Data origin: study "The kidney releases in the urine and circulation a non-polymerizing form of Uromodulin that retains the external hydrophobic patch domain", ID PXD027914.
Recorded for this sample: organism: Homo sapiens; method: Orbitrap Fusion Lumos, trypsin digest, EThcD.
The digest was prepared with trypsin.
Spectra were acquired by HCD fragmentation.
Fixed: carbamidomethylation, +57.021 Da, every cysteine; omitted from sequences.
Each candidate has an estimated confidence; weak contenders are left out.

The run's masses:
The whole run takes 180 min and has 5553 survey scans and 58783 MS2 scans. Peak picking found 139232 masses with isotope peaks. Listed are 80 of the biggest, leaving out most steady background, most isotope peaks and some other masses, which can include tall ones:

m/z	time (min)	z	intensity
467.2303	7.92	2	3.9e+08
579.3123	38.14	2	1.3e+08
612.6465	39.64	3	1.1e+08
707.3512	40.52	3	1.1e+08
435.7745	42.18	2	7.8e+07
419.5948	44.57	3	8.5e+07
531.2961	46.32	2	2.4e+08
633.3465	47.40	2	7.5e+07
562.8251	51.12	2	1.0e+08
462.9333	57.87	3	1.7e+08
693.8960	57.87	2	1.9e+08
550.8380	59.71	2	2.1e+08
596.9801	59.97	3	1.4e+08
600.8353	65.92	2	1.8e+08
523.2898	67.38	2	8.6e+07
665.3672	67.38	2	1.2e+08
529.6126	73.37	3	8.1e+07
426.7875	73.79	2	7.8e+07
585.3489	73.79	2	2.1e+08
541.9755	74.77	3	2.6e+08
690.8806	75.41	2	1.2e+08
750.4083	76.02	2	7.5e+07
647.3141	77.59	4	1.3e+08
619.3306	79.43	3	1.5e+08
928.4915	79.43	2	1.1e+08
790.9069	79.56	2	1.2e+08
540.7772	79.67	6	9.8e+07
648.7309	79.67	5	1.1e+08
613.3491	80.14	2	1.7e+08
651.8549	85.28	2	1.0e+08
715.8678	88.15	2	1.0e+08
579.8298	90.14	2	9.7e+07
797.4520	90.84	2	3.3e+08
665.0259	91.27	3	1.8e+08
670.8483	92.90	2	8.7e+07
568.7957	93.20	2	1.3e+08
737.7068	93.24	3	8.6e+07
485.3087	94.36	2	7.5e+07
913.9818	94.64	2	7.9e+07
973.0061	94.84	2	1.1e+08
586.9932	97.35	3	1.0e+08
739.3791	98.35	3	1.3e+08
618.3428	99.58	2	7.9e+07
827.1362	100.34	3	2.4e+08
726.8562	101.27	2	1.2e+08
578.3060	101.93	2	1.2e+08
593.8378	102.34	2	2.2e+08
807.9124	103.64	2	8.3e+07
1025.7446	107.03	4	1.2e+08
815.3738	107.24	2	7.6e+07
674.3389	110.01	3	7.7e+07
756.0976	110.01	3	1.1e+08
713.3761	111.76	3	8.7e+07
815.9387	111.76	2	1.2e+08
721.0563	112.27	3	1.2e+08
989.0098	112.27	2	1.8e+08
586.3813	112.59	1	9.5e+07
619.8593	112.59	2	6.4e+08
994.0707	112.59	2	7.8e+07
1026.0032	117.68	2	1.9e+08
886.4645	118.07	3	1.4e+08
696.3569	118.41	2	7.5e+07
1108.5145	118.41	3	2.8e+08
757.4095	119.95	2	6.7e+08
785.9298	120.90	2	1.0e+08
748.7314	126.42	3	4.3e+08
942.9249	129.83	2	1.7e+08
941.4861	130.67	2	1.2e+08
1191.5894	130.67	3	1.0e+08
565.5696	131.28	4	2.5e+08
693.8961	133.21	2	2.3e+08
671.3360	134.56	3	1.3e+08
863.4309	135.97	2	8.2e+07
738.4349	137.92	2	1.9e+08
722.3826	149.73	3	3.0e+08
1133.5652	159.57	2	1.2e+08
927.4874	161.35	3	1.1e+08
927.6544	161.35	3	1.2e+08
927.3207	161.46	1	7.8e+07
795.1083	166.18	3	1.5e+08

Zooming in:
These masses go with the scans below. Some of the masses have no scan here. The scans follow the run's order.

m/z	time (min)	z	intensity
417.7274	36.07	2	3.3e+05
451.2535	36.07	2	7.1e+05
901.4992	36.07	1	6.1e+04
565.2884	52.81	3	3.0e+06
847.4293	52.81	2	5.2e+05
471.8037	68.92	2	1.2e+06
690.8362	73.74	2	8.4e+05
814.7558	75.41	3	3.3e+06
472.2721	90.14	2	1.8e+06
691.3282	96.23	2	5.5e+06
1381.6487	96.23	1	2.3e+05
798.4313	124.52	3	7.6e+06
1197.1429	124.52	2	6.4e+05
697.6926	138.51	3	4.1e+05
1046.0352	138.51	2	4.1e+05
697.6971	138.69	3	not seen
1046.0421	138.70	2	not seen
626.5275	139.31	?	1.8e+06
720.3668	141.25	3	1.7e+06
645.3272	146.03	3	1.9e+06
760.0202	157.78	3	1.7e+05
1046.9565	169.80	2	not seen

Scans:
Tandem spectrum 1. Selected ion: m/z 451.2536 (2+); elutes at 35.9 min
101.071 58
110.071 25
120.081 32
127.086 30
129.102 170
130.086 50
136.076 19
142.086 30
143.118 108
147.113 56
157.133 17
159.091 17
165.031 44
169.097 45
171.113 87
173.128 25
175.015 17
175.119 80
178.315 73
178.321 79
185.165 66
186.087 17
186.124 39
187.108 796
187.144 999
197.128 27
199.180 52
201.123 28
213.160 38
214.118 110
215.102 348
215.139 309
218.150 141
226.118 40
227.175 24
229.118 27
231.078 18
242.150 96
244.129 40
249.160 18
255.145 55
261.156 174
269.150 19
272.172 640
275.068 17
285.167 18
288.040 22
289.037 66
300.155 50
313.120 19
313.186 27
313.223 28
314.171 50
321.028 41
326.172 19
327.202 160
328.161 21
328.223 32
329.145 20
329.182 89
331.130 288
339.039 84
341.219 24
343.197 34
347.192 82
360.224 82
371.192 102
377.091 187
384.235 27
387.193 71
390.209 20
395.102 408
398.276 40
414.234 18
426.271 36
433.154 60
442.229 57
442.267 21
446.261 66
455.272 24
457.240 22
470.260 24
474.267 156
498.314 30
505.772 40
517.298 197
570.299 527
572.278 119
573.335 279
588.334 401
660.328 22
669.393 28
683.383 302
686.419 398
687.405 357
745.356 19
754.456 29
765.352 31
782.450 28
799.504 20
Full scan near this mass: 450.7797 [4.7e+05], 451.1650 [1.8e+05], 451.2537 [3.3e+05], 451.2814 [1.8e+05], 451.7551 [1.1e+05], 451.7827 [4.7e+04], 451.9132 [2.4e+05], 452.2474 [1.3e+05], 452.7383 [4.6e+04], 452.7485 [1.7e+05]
Explained peaks: a2 187.108, y6 588.334, y7 687.405, b2 215.102, y5 517.298, y1-H2O 129.102, y2 218.150, int(AAVE) 371.192, int(VAA) 242.150, y3-H2O 329.182, y3 347.192, y4 446.261, y1 147.113, b3 314.171, y1-NH3 130.086, int(AVE) 300.155, y7-H2O 669.393, y2-NH3 201.123, int(VVAA) 341.219
ID: DVVAAVEAK (0.99)

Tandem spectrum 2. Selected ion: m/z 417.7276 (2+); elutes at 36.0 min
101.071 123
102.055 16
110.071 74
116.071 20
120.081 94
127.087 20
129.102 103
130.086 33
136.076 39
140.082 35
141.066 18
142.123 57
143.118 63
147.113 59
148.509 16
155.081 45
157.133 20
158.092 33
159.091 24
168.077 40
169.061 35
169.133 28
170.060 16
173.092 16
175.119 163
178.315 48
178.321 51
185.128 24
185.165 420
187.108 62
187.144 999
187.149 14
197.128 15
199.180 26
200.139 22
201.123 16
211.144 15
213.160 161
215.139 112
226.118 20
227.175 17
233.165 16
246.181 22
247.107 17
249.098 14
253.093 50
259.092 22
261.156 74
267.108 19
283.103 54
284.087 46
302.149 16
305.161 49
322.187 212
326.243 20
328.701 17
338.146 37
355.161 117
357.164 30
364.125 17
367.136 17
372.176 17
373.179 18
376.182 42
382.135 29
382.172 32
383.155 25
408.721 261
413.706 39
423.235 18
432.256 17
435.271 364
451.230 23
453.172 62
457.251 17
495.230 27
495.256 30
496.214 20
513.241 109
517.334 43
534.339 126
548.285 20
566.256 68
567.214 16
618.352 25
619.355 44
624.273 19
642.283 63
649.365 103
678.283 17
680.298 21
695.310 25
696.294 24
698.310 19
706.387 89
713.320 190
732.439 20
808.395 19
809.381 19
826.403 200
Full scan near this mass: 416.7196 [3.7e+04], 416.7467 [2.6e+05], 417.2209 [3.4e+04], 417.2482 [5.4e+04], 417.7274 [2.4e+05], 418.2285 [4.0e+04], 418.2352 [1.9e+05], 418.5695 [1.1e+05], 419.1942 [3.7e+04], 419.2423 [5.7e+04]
Explained peaks: y3 435.271, prec-H2O++ 408.721, y2 322.187, y1 175.119, y4 534.339, a1 101.071, y5 649.365, imm(F) 120.081, y6 706.387, b3-H2O 283.103, y2-NH3 305.161, b3-NH3 284.087, b2-H2O 168.077, b2-NH3 169.061, a2 158.092, b4-H2O 382.172, b5-H2O 495.256, b4-NH3 383.155
ID: QGDVLFR (0.99)
Likely interfering peptide: TILVIAEHDNK (3+), giving y1 147.113, b2 215.139, y2 261.156, y3 376.182, y4 513.241, y5 642.283, y6 713.320, y7 826.403

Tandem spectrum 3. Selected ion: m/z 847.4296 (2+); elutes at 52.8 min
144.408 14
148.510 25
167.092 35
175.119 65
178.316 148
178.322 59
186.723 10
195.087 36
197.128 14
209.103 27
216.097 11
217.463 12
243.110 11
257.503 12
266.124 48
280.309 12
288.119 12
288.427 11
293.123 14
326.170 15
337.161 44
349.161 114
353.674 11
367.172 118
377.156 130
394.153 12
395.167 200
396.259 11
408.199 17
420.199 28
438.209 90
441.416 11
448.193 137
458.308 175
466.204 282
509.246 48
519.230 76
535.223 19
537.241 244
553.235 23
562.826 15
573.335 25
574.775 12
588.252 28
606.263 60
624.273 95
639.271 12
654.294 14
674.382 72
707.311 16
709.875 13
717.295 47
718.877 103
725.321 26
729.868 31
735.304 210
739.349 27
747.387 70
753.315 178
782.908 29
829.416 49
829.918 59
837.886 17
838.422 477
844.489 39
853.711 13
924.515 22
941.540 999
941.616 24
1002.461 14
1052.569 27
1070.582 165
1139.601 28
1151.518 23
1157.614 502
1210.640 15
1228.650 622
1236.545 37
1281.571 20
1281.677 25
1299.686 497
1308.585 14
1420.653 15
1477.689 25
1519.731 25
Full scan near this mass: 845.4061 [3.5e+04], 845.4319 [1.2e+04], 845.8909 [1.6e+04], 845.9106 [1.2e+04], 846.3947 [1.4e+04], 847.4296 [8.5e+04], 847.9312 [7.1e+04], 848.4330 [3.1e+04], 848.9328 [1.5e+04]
Explained peaks: y9 941.540, y12 1228.650, y11 1157.614, y13 1299.686, prec-H2O++ 838.422, b5 466.204, b6 537.241, b8-H2O 735.304, b4 395.167, b8 753.315, y4 458.308, y10 1070.582, b5-H2O 448.193, a4 367.172, y14++ 718.877, b7 624.273, a5 438.209, b6-H2O 519.230, y6 674.382, y15++ 747.387, y1 175.119, b7-H2O 606.263, int(AGH) 266.124, a6 509.246, int(AGHA) 337.161, y8 844.489, b13 1236.545, int(GH) 195.087, int(GH-CO) 167.092, y16++ 782.908, y11-H2O 1139.601, int(HA) 209.103, y10-H2O 1052.569, a8 725.321, y5 573.335, y13-H2O 1281.677, b16 1519.731, y9-NH3 924.515, y12-H2O 1210.640, b11-H2O 1002.461, b14++ 654.294, y14-H2O++ 709.875, int(ASE) 288.119
ID: EAGHAASEPGITDALVR (0.99)

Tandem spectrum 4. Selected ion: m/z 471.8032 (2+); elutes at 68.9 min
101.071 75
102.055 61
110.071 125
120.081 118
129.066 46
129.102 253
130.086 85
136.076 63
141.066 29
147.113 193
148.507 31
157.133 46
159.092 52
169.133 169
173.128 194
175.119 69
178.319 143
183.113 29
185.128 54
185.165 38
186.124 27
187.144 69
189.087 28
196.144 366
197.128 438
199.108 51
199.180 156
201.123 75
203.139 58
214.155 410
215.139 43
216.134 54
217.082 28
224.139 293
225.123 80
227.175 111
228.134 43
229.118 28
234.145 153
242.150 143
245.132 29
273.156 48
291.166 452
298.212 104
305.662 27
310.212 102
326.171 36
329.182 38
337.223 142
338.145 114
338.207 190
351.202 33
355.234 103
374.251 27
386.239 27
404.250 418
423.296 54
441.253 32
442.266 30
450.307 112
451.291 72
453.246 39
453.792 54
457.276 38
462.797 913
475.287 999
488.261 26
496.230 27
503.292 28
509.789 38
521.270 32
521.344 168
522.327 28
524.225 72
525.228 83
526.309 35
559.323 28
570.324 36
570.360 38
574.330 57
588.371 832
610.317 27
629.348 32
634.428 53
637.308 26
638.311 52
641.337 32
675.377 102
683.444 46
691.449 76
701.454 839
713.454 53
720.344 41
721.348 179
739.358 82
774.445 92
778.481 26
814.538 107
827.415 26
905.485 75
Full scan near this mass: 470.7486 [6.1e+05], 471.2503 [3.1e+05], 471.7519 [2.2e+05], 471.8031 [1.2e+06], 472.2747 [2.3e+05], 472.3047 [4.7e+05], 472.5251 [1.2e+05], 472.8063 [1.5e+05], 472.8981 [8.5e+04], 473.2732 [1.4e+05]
Explained peaks: y5 475.287, prec-H2O++ 462.797, y7 701.454, y6 588.371, y3 291.166, y4 404.250, a2 214.155, b2-H2O 224.139, y1-H2O 129.102, y1 147.113, b3-NH3 338.207, b5-H2O 521.344, int(LL-CO) 199.180, y2 234.145, b2 242.150, b3-H2O 337.223, b4-H2O 450.307, int(LL) 227.175, y8 814.538, int(LLA) 298.212, b3 355.234, y1-NH3 130.086, b2-NH3 225.123, b7-H2O 691.449, a1 101.071, b4-NH3 451.291, y2-H2O 216.134, int(LA) 185.128, b6-H2O 634.428, y3-H2O 273.156, int(LA-CO) 157.133, y7-H2O 683.444, int(ALGS) 329.182, y6-H2O 570.360, y5-H2O 457.276, b5-NH3 522.327, y4-H2O 386.239, b8-H2O 778.481
ID: QLLLALGSK (0.99)
Likely interfering peptide: SLPVLMVTAEAKR (3+), giving y1 175.119, b2 201.123, y3 374.251, y4 503.292, y5 574.330, y6 675.377, y7 774.445, y8 905.485

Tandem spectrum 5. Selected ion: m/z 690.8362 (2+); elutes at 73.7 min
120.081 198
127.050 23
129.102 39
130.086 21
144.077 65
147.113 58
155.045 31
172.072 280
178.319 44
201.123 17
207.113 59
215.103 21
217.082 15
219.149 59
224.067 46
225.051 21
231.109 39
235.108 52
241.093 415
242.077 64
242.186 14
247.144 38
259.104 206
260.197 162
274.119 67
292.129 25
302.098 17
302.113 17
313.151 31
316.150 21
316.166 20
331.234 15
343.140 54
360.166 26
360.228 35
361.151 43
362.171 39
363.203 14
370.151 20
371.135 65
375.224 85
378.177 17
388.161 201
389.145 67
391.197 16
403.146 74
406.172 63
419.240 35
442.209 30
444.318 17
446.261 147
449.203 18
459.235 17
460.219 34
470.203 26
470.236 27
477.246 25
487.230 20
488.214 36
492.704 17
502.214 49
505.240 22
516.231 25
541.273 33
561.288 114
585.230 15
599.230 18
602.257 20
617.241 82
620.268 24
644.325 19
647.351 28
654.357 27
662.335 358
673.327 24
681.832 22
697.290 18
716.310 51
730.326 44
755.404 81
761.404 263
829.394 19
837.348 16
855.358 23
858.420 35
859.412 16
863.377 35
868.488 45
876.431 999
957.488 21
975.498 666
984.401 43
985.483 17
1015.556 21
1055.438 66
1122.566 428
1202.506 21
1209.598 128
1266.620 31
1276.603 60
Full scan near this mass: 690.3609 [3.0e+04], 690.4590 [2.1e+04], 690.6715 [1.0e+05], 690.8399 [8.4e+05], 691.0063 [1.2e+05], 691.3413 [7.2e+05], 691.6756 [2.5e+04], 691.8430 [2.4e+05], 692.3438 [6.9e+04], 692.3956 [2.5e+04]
Explained peaks: y8 876.431, y9 975.498, y10 1122.566, b3-H2O 241.093, y6 662.335, b2 172.072, y7 761.404, b3 259.104, b4-H2O 388.161, imm(F) 120.081, y2 260.197, y4 446.261, y11 1209.598, y5 561.288, y3 375.224, int(TDAD) 403.146, b4-NH3 389.145, int(GSF-H2O) 274.119, a2 144.077, b3-NH3 242.077, b4 406.172, int(SF-CO) 207.113, int(FV-CO) 219.149, y1 147.113, int(SF) 235.108, int(FVD) 362.171, a3 231.109, y1-H2O 129.102, int(FV) 247.144, b5-NH3 488.214, y8-H2O 858.420, b2-NH3 155.045, y12 1266.620, a5 477.246, int(GSF) 292.129, b6 620.268, prec-H2O++ 681.832, b5 505.240, int(DVT) 316.150, y1-NH3 130.086, int(VD) 215.103, y9-H2O 957.488, b5-H2O 487.230, b6-H2O 602.257, y6-H2O 644.325, int(SFVD) 449.203, int(DAD) 302.098, a4 378.177, int(VT) 201.123, y8-NH3 859.412, int(GSFV) 391.197, int(TD) 217.082, y2-H2O 242.186
ID: NGSFVDVTDADLK (0.99)

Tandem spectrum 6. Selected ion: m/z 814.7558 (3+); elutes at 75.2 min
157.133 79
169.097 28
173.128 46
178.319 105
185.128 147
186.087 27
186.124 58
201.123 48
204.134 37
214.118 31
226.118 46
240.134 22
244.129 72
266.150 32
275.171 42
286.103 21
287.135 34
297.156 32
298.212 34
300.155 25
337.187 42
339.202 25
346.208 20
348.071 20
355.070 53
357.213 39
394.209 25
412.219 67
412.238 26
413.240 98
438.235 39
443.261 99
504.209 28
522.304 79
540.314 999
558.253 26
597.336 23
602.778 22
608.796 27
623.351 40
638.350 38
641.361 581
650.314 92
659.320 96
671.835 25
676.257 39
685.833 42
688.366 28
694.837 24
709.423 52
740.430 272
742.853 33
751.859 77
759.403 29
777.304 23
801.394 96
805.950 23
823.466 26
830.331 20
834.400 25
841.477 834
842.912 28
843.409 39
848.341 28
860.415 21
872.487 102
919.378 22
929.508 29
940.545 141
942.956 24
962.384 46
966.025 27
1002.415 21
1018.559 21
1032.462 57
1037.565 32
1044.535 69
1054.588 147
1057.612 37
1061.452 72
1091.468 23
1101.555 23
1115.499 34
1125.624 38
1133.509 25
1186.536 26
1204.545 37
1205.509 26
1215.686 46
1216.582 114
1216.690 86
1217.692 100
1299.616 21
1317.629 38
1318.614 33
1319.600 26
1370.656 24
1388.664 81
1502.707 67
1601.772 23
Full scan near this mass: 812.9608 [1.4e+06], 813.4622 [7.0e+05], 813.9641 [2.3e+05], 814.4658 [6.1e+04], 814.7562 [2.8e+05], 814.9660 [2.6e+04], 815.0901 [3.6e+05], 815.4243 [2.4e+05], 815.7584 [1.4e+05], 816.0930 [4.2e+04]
Explained peaks: y6 540.314, y9 841.477, y7 641.361, y8 740.430, y11 1054.588, b2 185.128, y10 940.545, b12 1216.582, b8 872.487, y5 443.261, b4 413.240, b13++ 659.320, b16++ 801.394, b13-H2O++ 650.314, b14 1388.664, a2 157.133, b15++ 751.859, int(DK) 244.129, b10 1044.535, int(DKPA) 412.219, b15 1502.707, y2-H2O 186.124, b7 709.423, int(VT) 201.123, int(VT-CO) 173.128, b14-H2O++ 685.833, int(PPAA) 337.187, y3 275.171, y7-H2O 623.351, b17-NH3++ 843.409, int(LDK) 357.213, b13 1317.629, y12 1125.624, y2 204.134, int(TAN) 287.135, b3 298.212, b15-H2O++ 742.853, int(PPA) 266.150, y11-NH3 1037.565, int(PAAG) 297.156, int(NV) 214.118, b9 929.508, int(PA) 169.097, int(PAYGD) 504.209, b17-H2O++ 842.912, b12++ 608.796, int(AN) 186.087, y9-H2O++ 412.238, y9-H2O 823.466, int(PPAAG) 394.209, int(ALD) 300.155, b14-H2O 1370.656, b14++ 694.837, b16 1601.772, b11 1101.555, int(PAA) 240.134, b13-H2O 1299.616, y4 346.208
ID: LALDKPAYGDGDTANVTVTPPAAGK (0.99)

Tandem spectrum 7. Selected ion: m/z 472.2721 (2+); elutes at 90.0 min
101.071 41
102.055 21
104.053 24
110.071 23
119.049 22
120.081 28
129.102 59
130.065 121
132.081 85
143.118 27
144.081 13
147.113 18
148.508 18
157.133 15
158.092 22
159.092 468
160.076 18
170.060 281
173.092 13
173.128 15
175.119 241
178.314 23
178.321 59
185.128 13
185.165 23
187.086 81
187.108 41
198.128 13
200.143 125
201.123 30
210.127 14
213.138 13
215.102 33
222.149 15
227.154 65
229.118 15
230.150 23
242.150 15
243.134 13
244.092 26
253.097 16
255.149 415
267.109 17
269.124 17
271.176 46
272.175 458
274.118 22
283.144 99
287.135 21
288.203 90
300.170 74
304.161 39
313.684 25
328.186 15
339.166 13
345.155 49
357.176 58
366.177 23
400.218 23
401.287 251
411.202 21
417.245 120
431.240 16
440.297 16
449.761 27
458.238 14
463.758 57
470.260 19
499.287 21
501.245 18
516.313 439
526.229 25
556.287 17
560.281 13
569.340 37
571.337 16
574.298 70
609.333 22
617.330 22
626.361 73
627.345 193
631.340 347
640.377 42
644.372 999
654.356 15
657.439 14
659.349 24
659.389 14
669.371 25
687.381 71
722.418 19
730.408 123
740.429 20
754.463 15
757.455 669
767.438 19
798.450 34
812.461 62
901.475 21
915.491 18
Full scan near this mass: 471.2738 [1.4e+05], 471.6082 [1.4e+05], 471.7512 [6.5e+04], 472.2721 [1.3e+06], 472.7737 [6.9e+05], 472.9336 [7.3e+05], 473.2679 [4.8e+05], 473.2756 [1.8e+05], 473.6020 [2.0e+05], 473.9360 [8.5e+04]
Explained peaks: y5 644.372, y6 757.455, imm(W) 159.092, a2 272.175, y4 516.313, y3 401.287, y1 175.119, y5-NH3 627.345, y2 288.203, b2 300.170, y5-H2O 626.361, int(LQD) 357.176, prec-NH3++ 463.758, y2-NH3 271.176, imm(Q) 101.071, int(DI-CO) 201.123, int(QD) 244.092, y5-H2O++ 313.684, b4-NH3 526.229, y1-NH3 158.092, y4-NH3 499.287, b3-NH3 411.202, y6-NH3 740.429, int(LQDI) 470.260, int(LQ) 242.150, int(DI) 229.118
ID: WLQDILR (0.99)
Likely interfering peptide: TKSWALVDVLER (3+), giving b2 230.150, y2 304.161, y3 417.245, b5 574.298, y5 631.340, b6 687.381, y6 730.408, b8 901.475

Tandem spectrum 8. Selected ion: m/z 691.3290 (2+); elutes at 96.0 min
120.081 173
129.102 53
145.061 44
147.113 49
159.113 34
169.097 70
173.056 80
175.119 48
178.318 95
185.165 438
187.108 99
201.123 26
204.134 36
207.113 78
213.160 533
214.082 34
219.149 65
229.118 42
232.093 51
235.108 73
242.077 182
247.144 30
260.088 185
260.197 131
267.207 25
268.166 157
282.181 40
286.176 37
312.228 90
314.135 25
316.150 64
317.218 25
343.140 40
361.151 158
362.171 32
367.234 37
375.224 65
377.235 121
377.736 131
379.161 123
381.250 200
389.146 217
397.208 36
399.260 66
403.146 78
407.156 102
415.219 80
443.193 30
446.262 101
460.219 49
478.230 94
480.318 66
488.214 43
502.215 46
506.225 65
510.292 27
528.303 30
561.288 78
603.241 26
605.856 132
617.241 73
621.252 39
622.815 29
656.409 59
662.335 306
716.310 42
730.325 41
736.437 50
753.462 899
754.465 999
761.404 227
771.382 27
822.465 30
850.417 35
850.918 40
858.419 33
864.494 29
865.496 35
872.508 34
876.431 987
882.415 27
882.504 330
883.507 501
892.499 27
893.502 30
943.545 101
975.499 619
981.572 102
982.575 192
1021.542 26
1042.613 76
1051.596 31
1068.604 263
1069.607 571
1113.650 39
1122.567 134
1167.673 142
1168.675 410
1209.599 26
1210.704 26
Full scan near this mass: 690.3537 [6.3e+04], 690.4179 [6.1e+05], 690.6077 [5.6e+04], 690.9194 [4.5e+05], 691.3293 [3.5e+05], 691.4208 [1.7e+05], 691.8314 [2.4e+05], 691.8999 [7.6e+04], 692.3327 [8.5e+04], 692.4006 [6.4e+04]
Against scan 5, this peptide measures about 0.99 Da heavier. Shared peaks include scan 5's y4, y5, y6, y7, y8, y9, y10 and y11. Shifted by that mass: scan 5's b2 to 173.056, b3 to 260.088, b4 to 407.156, b5 to 506.225, b6 to 621.252.
Explained peaks: y8 876.431, y9 975.499, y6 662.335, y7 761.404, b4-H2O 389.146, b3 260.088, b3-H2O 242.077, imm(F) 120.081, y10 1122.567, y2 260.197, a4 379.161, b4 407.156, y4 446.262, a5 478.230, int(VDVT) 415.219, b2 173.056, y5 561.288, int(TDAD) 403.146, y3 375.224, b5 506.225, int(DVT) 316.150, y1-H2O 129.102, a3 232.093, y1 147.113, a2 145.061, b5-H2O 488.214, b6 621.252, y8-H2O 858.419, int(FVD) 362.171, b6-H2O 603.241, y11 1209.599
ID: N(+0.98)GSFVDVTDADLK (0.99)

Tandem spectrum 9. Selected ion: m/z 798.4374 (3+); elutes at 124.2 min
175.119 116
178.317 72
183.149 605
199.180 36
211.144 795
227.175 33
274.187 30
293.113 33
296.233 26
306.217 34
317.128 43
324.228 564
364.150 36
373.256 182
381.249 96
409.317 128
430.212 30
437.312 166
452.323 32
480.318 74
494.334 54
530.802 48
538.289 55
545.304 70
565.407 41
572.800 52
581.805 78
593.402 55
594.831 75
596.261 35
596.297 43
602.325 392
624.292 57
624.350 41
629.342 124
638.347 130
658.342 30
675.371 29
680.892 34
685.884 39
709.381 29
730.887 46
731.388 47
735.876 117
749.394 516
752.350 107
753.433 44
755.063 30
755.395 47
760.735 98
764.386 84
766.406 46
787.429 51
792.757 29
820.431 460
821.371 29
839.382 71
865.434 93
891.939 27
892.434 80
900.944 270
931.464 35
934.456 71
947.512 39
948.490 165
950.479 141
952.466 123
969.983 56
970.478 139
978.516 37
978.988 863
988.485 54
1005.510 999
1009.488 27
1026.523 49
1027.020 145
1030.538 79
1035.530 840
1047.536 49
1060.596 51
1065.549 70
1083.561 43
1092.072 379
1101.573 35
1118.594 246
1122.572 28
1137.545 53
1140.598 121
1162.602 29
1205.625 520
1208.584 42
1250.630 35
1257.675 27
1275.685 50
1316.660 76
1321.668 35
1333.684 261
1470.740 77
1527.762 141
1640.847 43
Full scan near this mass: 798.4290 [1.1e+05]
Explained peaks: y10 1005.510, y19++ 978.988, y20++ 1035.530, b2 211.144, a2 183.149, b3 324.228, y12 1205.625, y7 749.394, y8 820.431, y6 602.325, y21++ 1092.072, y17++ 900.944, y13 1333.684, y11 1118.594, y3 373.256, b4 437.312, y9 948.490, y20-NH3++ 1027.020, y18++ 950.479, y15 1527.762, y19-NH3++ 970.478, b12++ 638.347, a4 409.317, b12-H2O++ 629.342, y22++ 1140.598, y14++ 735.876, y1 175.119, y22+++ 760.735, int(PILG) 381.249, y15++ 764.386, y17-NH3++ 892.434, y14 1470.740, y13-NH3 1316.660, b11++ 594.831, int(PILGV) 480.318, y5 545.304, y19-H2O++ 969.983, b6 593.402, y10-NH3 988.485, b5 494.334, b10 1060.596, b15++ 787.429, b12 1275.685, y20-H2O++ 1026.523, b10++ 530.802, y7-H2O 731.388, b7 753.433, int(GVC) 317.128, y21-NH3++ 1083.561, y16 1640.847, a6 565.407, b13-H2O++ 685.884, int(IL-CO) 199.180, y9-NH3 931.464, y11-NH3 1101.573, b3-H2O 306.217, int(IL) 227.175, y13-H2O++ 658.342, int(LGVC) 430.212, y2 274.187, prec-NH3+++ 792.757, y17-H2O++ 891.939, b12-H2O 1257.675, a3 296.233
ID: LPILGVCLGHQSIGQAFGGDVVR (0.90)

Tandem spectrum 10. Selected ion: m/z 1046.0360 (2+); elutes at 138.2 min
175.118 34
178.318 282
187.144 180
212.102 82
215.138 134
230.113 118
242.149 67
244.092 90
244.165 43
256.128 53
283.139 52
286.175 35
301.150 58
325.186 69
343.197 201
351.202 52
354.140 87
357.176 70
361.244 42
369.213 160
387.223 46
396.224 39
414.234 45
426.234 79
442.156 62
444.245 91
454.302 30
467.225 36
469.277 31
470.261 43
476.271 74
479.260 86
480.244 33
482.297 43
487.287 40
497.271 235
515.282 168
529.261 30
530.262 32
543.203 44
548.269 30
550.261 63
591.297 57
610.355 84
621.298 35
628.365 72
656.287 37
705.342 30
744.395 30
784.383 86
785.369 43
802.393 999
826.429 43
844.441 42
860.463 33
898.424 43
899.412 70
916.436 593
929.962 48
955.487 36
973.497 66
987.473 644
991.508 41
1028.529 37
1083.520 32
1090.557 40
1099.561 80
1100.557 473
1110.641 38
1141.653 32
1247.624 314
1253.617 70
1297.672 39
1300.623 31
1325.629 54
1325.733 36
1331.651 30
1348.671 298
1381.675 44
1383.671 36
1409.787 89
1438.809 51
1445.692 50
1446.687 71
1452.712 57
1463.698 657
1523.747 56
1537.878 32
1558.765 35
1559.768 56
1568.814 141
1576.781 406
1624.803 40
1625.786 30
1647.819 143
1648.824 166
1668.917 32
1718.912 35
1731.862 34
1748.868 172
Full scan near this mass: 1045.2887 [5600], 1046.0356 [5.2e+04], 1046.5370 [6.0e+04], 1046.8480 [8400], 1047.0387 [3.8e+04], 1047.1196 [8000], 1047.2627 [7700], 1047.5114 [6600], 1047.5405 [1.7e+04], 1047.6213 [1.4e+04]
Explained peaks: y7 802.393, y13 1463.698, y9 987.473, y8 916.436, y10 1100.557, y14 1576.781, y11 1247.624, y12 1348.671, b5-H2O 497.271, b3 343.197, a2 187.144, y16 1748.868, b5 515.282, y15 M+1 1648.824, y15 1647.819, b2 215.138, int(QT) 230.113, b4 444.245, y7-H2O 784.383, b6-H2O 610.355, int(NP) 212.102, b4-H2O 426.234, y4 476.271, b6 628.365, y13-H2O M+1 1446.687, y8-NH3 899.412, b3-H2O 325.186, int(LQ) 242.149, b9-H2O 973.497, int(PNDD) 442.156, int(QTA) 301.150, y5 591.297, y14-NH3 1559.768, int(ANP) 283.139, y13-H2O 1445.692, y17-H2O++ 929.962, int(LQTA) 414.234, int(PNDDT) 543.203, b8-H2O 826.429, y8-H2O 898.424, y7-NH3 785.369, b8 844.441, y3 361.244, b9 991.508, a5 487.287, int(LANP) 396.224, int(PNDDTL) 656.287, y14-H2O 1558.765, int(TAI) 286.175, y10-NH3 1083.520, y12-NH3 1331.651, y6 705.342
ID: TLQTAIDTFLANPNDDTLK (0.99)

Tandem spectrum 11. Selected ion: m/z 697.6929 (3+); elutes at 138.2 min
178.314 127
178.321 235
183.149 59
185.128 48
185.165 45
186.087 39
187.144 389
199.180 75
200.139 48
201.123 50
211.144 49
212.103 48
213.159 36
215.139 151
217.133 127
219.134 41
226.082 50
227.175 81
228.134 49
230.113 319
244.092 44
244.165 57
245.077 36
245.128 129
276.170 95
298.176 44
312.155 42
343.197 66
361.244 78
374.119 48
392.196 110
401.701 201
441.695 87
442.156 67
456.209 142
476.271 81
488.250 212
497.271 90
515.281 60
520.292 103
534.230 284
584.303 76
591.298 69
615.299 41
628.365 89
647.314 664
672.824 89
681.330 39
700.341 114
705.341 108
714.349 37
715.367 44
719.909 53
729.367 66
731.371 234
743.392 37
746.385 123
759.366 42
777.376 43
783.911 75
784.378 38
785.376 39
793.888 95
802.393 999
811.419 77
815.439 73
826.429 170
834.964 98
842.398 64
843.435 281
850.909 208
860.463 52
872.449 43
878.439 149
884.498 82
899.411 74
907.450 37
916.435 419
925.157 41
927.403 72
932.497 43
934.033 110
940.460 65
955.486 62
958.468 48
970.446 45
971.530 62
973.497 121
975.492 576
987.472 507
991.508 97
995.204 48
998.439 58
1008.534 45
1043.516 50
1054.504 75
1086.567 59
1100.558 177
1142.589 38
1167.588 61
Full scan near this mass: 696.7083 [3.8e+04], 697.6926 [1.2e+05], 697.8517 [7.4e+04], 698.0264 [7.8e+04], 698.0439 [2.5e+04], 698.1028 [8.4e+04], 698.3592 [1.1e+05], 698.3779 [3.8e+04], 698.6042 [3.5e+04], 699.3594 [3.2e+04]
Same neutral mass as scan 10, at another charge and at about the same time. Shared peaks include that scan's y3, y4, y5, y6, y7, y8, y9 and y10.
Explained peaks: y7 802.393, y9 987.472, y8 916.435, a2 187.144, y7++ 401.701, y10 1100.558, b8-H2O 826.429, b2 215.139, b9-H2O 973.497, y6 705.341, b9 991.508, b5-H2O 497.271, b6 628.365, y4 476.271, y3 361.244, y8-NH3 899.411, y5 591.298, int(PNDD) 442.156, b3 343.197, b5 515.281, y9-NH3 970.446, y7-H2O 784.378, b7 743.392
ID: TLQTAIDTFLANPNDDTLK (0.99)

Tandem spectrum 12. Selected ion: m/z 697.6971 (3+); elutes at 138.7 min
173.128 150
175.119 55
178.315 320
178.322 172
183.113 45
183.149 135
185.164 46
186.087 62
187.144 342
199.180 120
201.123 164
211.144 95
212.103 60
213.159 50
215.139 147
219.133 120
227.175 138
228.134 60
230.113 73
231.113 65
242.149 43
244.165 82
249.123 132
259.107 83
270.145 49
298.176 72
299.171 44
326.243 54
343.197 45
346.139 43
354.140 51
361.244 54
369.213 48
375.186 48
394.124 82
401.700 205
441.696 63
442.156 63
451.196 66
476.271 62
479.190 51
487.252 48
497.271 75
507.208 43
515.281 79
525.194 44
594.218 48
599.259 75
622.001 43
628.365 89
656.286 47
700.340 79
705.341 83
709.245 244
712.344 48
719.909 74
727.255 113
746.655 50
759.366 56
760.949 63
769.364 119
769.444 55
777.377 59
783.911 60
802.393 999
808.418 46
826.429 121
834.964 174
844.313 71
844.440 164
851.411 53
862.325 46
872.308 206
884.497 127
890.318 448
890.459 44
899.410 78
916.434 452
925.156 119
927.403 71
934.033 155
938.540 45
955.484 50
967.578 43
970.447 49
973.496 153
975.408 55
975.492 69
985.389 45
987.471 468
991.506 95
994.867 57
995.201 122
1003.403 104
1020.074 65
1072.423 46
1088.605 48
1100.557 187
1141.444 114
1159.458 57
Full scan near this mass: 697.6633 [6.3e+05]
Same neutral mass as scan 10, in a different charge state and at about the same time. Recurring here: that scan's b9, y3, y4, y6, y7, y8, y9 and y10.
Explained peaks: y7 802.393, y9 987.471, y8 916.434, a2 187.144, y7++ 401.700, y10 1100.557, b8 844.440, b9-H2O 973.496, b2 215.139, b8-H2O 826.429, b9 991.506, b6 628.365, y6 705.341, b5 515.281, y8-NH3 899.410, b5-H2O 497.271, int(PNDD) 442.156, y4 476.271, y3 361.244, y9-NH3 970.447, int(PNDDTL) 656.286, b3 343.197, int(LAN) 299.171
ID: TLQTAIDTFLANPNDDTLK (0.90)

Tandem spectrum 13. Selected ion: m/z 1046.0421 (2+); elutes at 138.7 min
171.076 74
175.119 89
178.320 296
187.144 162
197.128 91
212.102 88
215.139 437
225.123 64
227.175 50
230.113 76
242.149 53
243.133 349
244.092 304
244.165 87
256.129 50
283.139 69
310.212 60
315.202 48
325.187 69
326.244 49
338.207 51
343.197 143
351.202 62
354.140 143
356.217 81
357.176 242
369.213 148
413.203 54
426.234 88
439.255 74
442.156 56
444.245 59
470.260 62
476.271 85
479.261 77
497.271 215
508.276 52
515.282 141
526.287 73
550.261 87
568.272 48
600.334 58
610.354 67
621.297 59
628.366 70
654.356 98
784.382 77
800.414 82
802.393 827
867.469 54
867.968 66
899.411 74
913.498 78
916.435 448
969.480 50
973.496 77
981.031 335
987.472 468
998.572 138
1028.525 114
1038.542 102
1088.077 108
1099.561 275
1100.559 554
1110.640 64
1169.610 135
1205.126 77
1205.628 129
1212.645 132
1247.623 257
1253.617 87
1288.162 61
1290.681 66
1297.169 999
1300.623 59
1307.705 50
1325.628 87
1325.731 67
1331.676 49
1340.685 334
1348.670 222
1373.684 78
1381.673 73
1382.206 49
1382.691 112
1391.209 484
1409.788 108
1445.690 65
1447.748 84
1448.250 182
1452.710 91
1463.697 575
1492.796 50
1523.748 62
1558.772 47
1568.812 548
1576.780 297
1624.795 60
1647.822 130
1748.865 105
The same neutral mass as scan 12, in a different charge state and at about the same time. Shared peaks include scan 12's b3, b5, b6, y4, y7, y8, y9 and y10.
Explained peaks: y7 802.393, y13 1463.697, y10 1100.559, y9 987.472, y8 916.435, b2 215.139, y14 1576.780, y11 1247.623, y12 1348.670, b5-H2O 497.271, a2 187.144, b3 343.197, b5 515.282, y15 1647.822, y16 1748.865, b2-H2O 197.128, b4-H2O 426.234, y4 476.271, b9-H2O 973.496, y7-H2O 784.382, y8-NH3 899.411, b6 628.366, b3-H2O 325.187, int(ANP) 283.139, b6-H2O 610.354, y13-H2O 1445.690, b4 444.245, int(PNDD) 442.156, a3 315.202, y14-H2O 1558.772
ID: TLQTAIDTFLANPNDDTLK (0.90)

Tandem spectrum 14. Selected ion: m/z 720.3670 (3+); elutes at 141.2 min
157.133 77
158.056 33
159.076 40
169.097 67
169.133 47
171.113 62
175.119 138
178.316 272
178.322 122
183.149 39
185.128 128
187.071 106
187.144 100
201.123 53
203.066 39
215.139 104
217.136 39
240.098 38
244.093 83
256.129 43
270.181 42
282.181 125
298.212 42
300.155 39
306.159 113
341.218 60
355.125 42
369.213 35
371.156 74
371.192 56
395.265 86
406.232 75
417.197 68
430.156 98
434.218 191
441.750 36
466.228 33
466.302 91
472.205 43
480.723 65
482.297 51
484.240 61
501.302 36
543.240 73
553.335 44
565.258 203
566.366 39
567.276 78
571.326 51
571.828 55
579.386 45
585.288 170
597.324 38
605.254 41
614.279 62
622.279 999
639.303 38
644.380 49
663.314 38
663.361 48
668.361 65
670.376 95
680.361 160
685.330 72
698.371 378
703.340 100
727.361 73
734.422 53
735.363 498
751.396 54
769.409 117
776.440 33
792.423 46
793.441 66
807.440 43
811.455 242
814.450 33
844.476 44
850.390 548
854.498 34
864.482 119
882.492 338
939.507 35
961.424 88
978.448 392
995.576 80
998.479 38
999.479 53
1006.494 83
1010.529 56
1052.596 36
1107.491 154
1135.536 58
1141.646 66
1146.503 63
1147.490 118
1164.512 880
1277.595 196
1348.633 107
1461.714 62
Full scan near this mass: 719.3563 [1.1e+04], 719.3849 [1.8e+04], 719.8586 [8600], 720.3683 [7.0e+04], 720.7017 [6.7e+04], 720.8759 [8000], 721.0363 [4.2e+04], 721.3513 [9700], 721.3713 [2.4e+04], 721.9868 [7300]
Explained peaks: y5 622.279, y10 1164.512, y7 850.390, y6 735.363, y8 978.448, b7 698.371, b9 882.492, b8 811.455, y4 565.258, y11 1277.595, y3 434.218, b6 585.288, b7-H2O 680.361, y9 1107.491, y1 175.119, int(AI) 185.128, int(PAI) 282.181, b9-H2O 864.482, y10-NH3 1147.490, y2 306.159, y12 1348.633, int(GE) 187.071, b2 215.139, a2 187.144, int(GEQD) 430.156, a7 670.376, int(PAILA) 466.302, y8-NH3 961.424, int(PAIL) 395.265, int(QD) 244.093, b10 995.576, b6-H2O 567.276, int(AI-CO) 157.133, int(DSPA) 371.156, b4 417.197, int(PA) 169.097, b8-H2O 793.441, y8-H2O++ 480.723, y10-H2O 1146.503, y13 1461.714, int(IG) 171.113, int(AIGE) 371.192, int(PAILAI) 579.386, int(SPA) 256.129, int(AIL) 298.212, y5-NH3 605.254, int(GE-CO) 159.076, int(IGE) 300.155, int(DS) 203.066, y11++ 639.303, b11 1052.596, int(SPAI) 369.213, a9 854.498
ID: LTDSPAILAIGEQDLGMQMR (0.99)

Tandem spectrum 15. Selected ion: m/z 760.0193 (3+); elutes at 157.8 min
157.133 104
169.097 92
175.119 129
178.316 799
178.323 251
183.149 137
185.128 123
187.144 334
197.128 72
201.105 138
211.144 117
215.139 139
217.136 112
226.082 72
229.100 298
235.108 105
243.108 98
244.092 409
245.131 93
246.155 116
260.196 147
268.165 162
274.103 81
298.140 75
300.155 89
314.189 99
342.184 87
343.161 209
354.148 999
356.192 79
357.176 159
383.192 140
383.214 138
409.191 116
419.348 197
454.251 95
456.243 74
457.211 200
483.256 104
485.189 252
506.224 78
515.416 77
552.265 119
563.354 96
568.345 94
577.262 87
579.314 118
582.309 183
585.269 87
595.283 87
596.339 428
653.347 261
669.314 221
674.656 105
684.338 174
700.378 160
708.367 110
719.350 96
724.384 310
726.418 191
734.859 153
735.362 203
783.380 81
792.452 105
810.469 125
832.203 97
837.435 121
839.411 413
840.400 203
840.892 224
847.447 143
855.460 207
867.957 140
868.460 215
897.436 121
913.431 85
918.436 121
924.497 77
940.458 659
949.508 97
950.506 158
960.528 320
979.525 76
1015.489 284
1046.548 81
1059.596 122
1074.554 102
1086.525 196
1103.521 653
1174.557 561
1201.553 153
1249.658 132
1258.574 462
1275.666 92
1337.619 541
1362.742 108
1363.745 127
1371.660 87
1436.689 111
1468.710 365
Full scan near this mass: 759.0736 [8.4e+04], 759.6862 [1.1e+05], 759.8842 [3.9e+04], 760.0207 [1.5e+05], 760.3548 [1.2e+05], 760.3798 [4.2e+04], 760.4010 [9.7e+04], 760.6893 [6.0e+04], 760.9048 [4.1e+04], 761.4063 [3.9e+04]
Explained peaks: none
ID: no peptide assigned
Several fragments fit a peptide of similar m/z: TLPAVTNLPIGDACEYFGVLK (3+), giving b2 215.139, y2 260.196, y5 563.354, y6 726.418, b8 810.469, y7 855.460, y8 1015.489, y9 1086.525, y10 1201.553, y11 1258.574, y12 1371.660, y13 1468.710

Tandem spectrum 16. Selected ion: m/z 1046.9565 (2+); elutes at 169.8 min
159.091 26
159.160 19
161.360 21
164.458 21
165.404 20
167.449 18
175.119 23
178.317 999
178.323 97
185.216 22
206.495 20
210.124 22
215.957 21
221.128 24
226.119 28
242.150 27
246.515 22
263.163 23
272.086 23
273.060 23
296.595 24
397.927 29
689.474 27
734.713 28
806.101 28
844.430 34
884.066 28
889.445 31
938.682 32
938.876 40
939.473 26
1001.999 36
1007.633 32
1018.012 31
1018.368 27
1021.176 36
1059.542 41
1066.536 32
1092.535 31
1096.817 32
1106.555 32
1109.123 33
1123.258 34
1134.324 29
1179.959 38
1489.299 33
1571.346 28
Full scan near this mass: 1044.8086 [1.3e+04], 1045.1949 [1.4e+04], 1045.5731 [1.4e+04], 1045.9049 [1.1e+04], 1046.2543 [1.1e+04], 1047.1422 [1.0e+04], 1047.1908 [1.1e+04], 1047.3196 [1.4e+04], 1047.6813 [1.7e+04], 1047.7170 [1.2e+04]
Explained peaks: none
ID: none found

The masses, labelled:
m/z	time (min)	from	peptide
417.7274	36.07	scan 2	QGDVLFR
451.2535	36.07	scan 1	DVVAAVEAK
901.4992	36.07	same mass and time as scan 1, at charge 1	DVVAAVEAK
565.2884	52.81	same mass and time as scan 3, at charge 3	EAGHAASEPGITDALVR
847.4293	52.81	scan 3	EAGHAASEPGITDALVR
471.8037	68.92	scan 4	QLLLALGSK
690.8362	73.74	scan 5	NGSFVDVTDADLK
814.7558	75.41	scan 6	LALDKPAYGDGDTANVTVTPPAAGK
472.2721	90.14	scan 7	WLQDILR
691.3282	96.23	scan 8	N(+0.98)GSFVDVTDADLK
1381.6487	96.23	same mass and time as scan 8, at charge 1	N(+0.98)GSFVDVTDADLK
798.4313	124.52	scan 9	LPILGVCLGHQSIGQAFGGDVVR
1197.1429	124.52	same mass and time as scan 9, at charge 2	LPILGVCLGHQSIGQAFGGDVVR
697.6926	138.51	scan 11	TLQTAIDTFLANPNDDTLK
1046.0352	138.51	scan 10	TLQTAIDTFLANPNDDTLK
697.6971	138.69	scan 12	TLQTAIDTFLANPNDDTLK
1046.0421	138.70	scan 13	TLQTAIDTFLANPNDDTLK
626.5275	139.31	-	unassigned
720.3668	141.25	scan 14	LTDSPAILAIGEQDLGMQMR
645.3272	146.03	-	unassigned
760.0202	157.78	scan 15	unassigned
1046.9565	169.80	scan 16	unassigned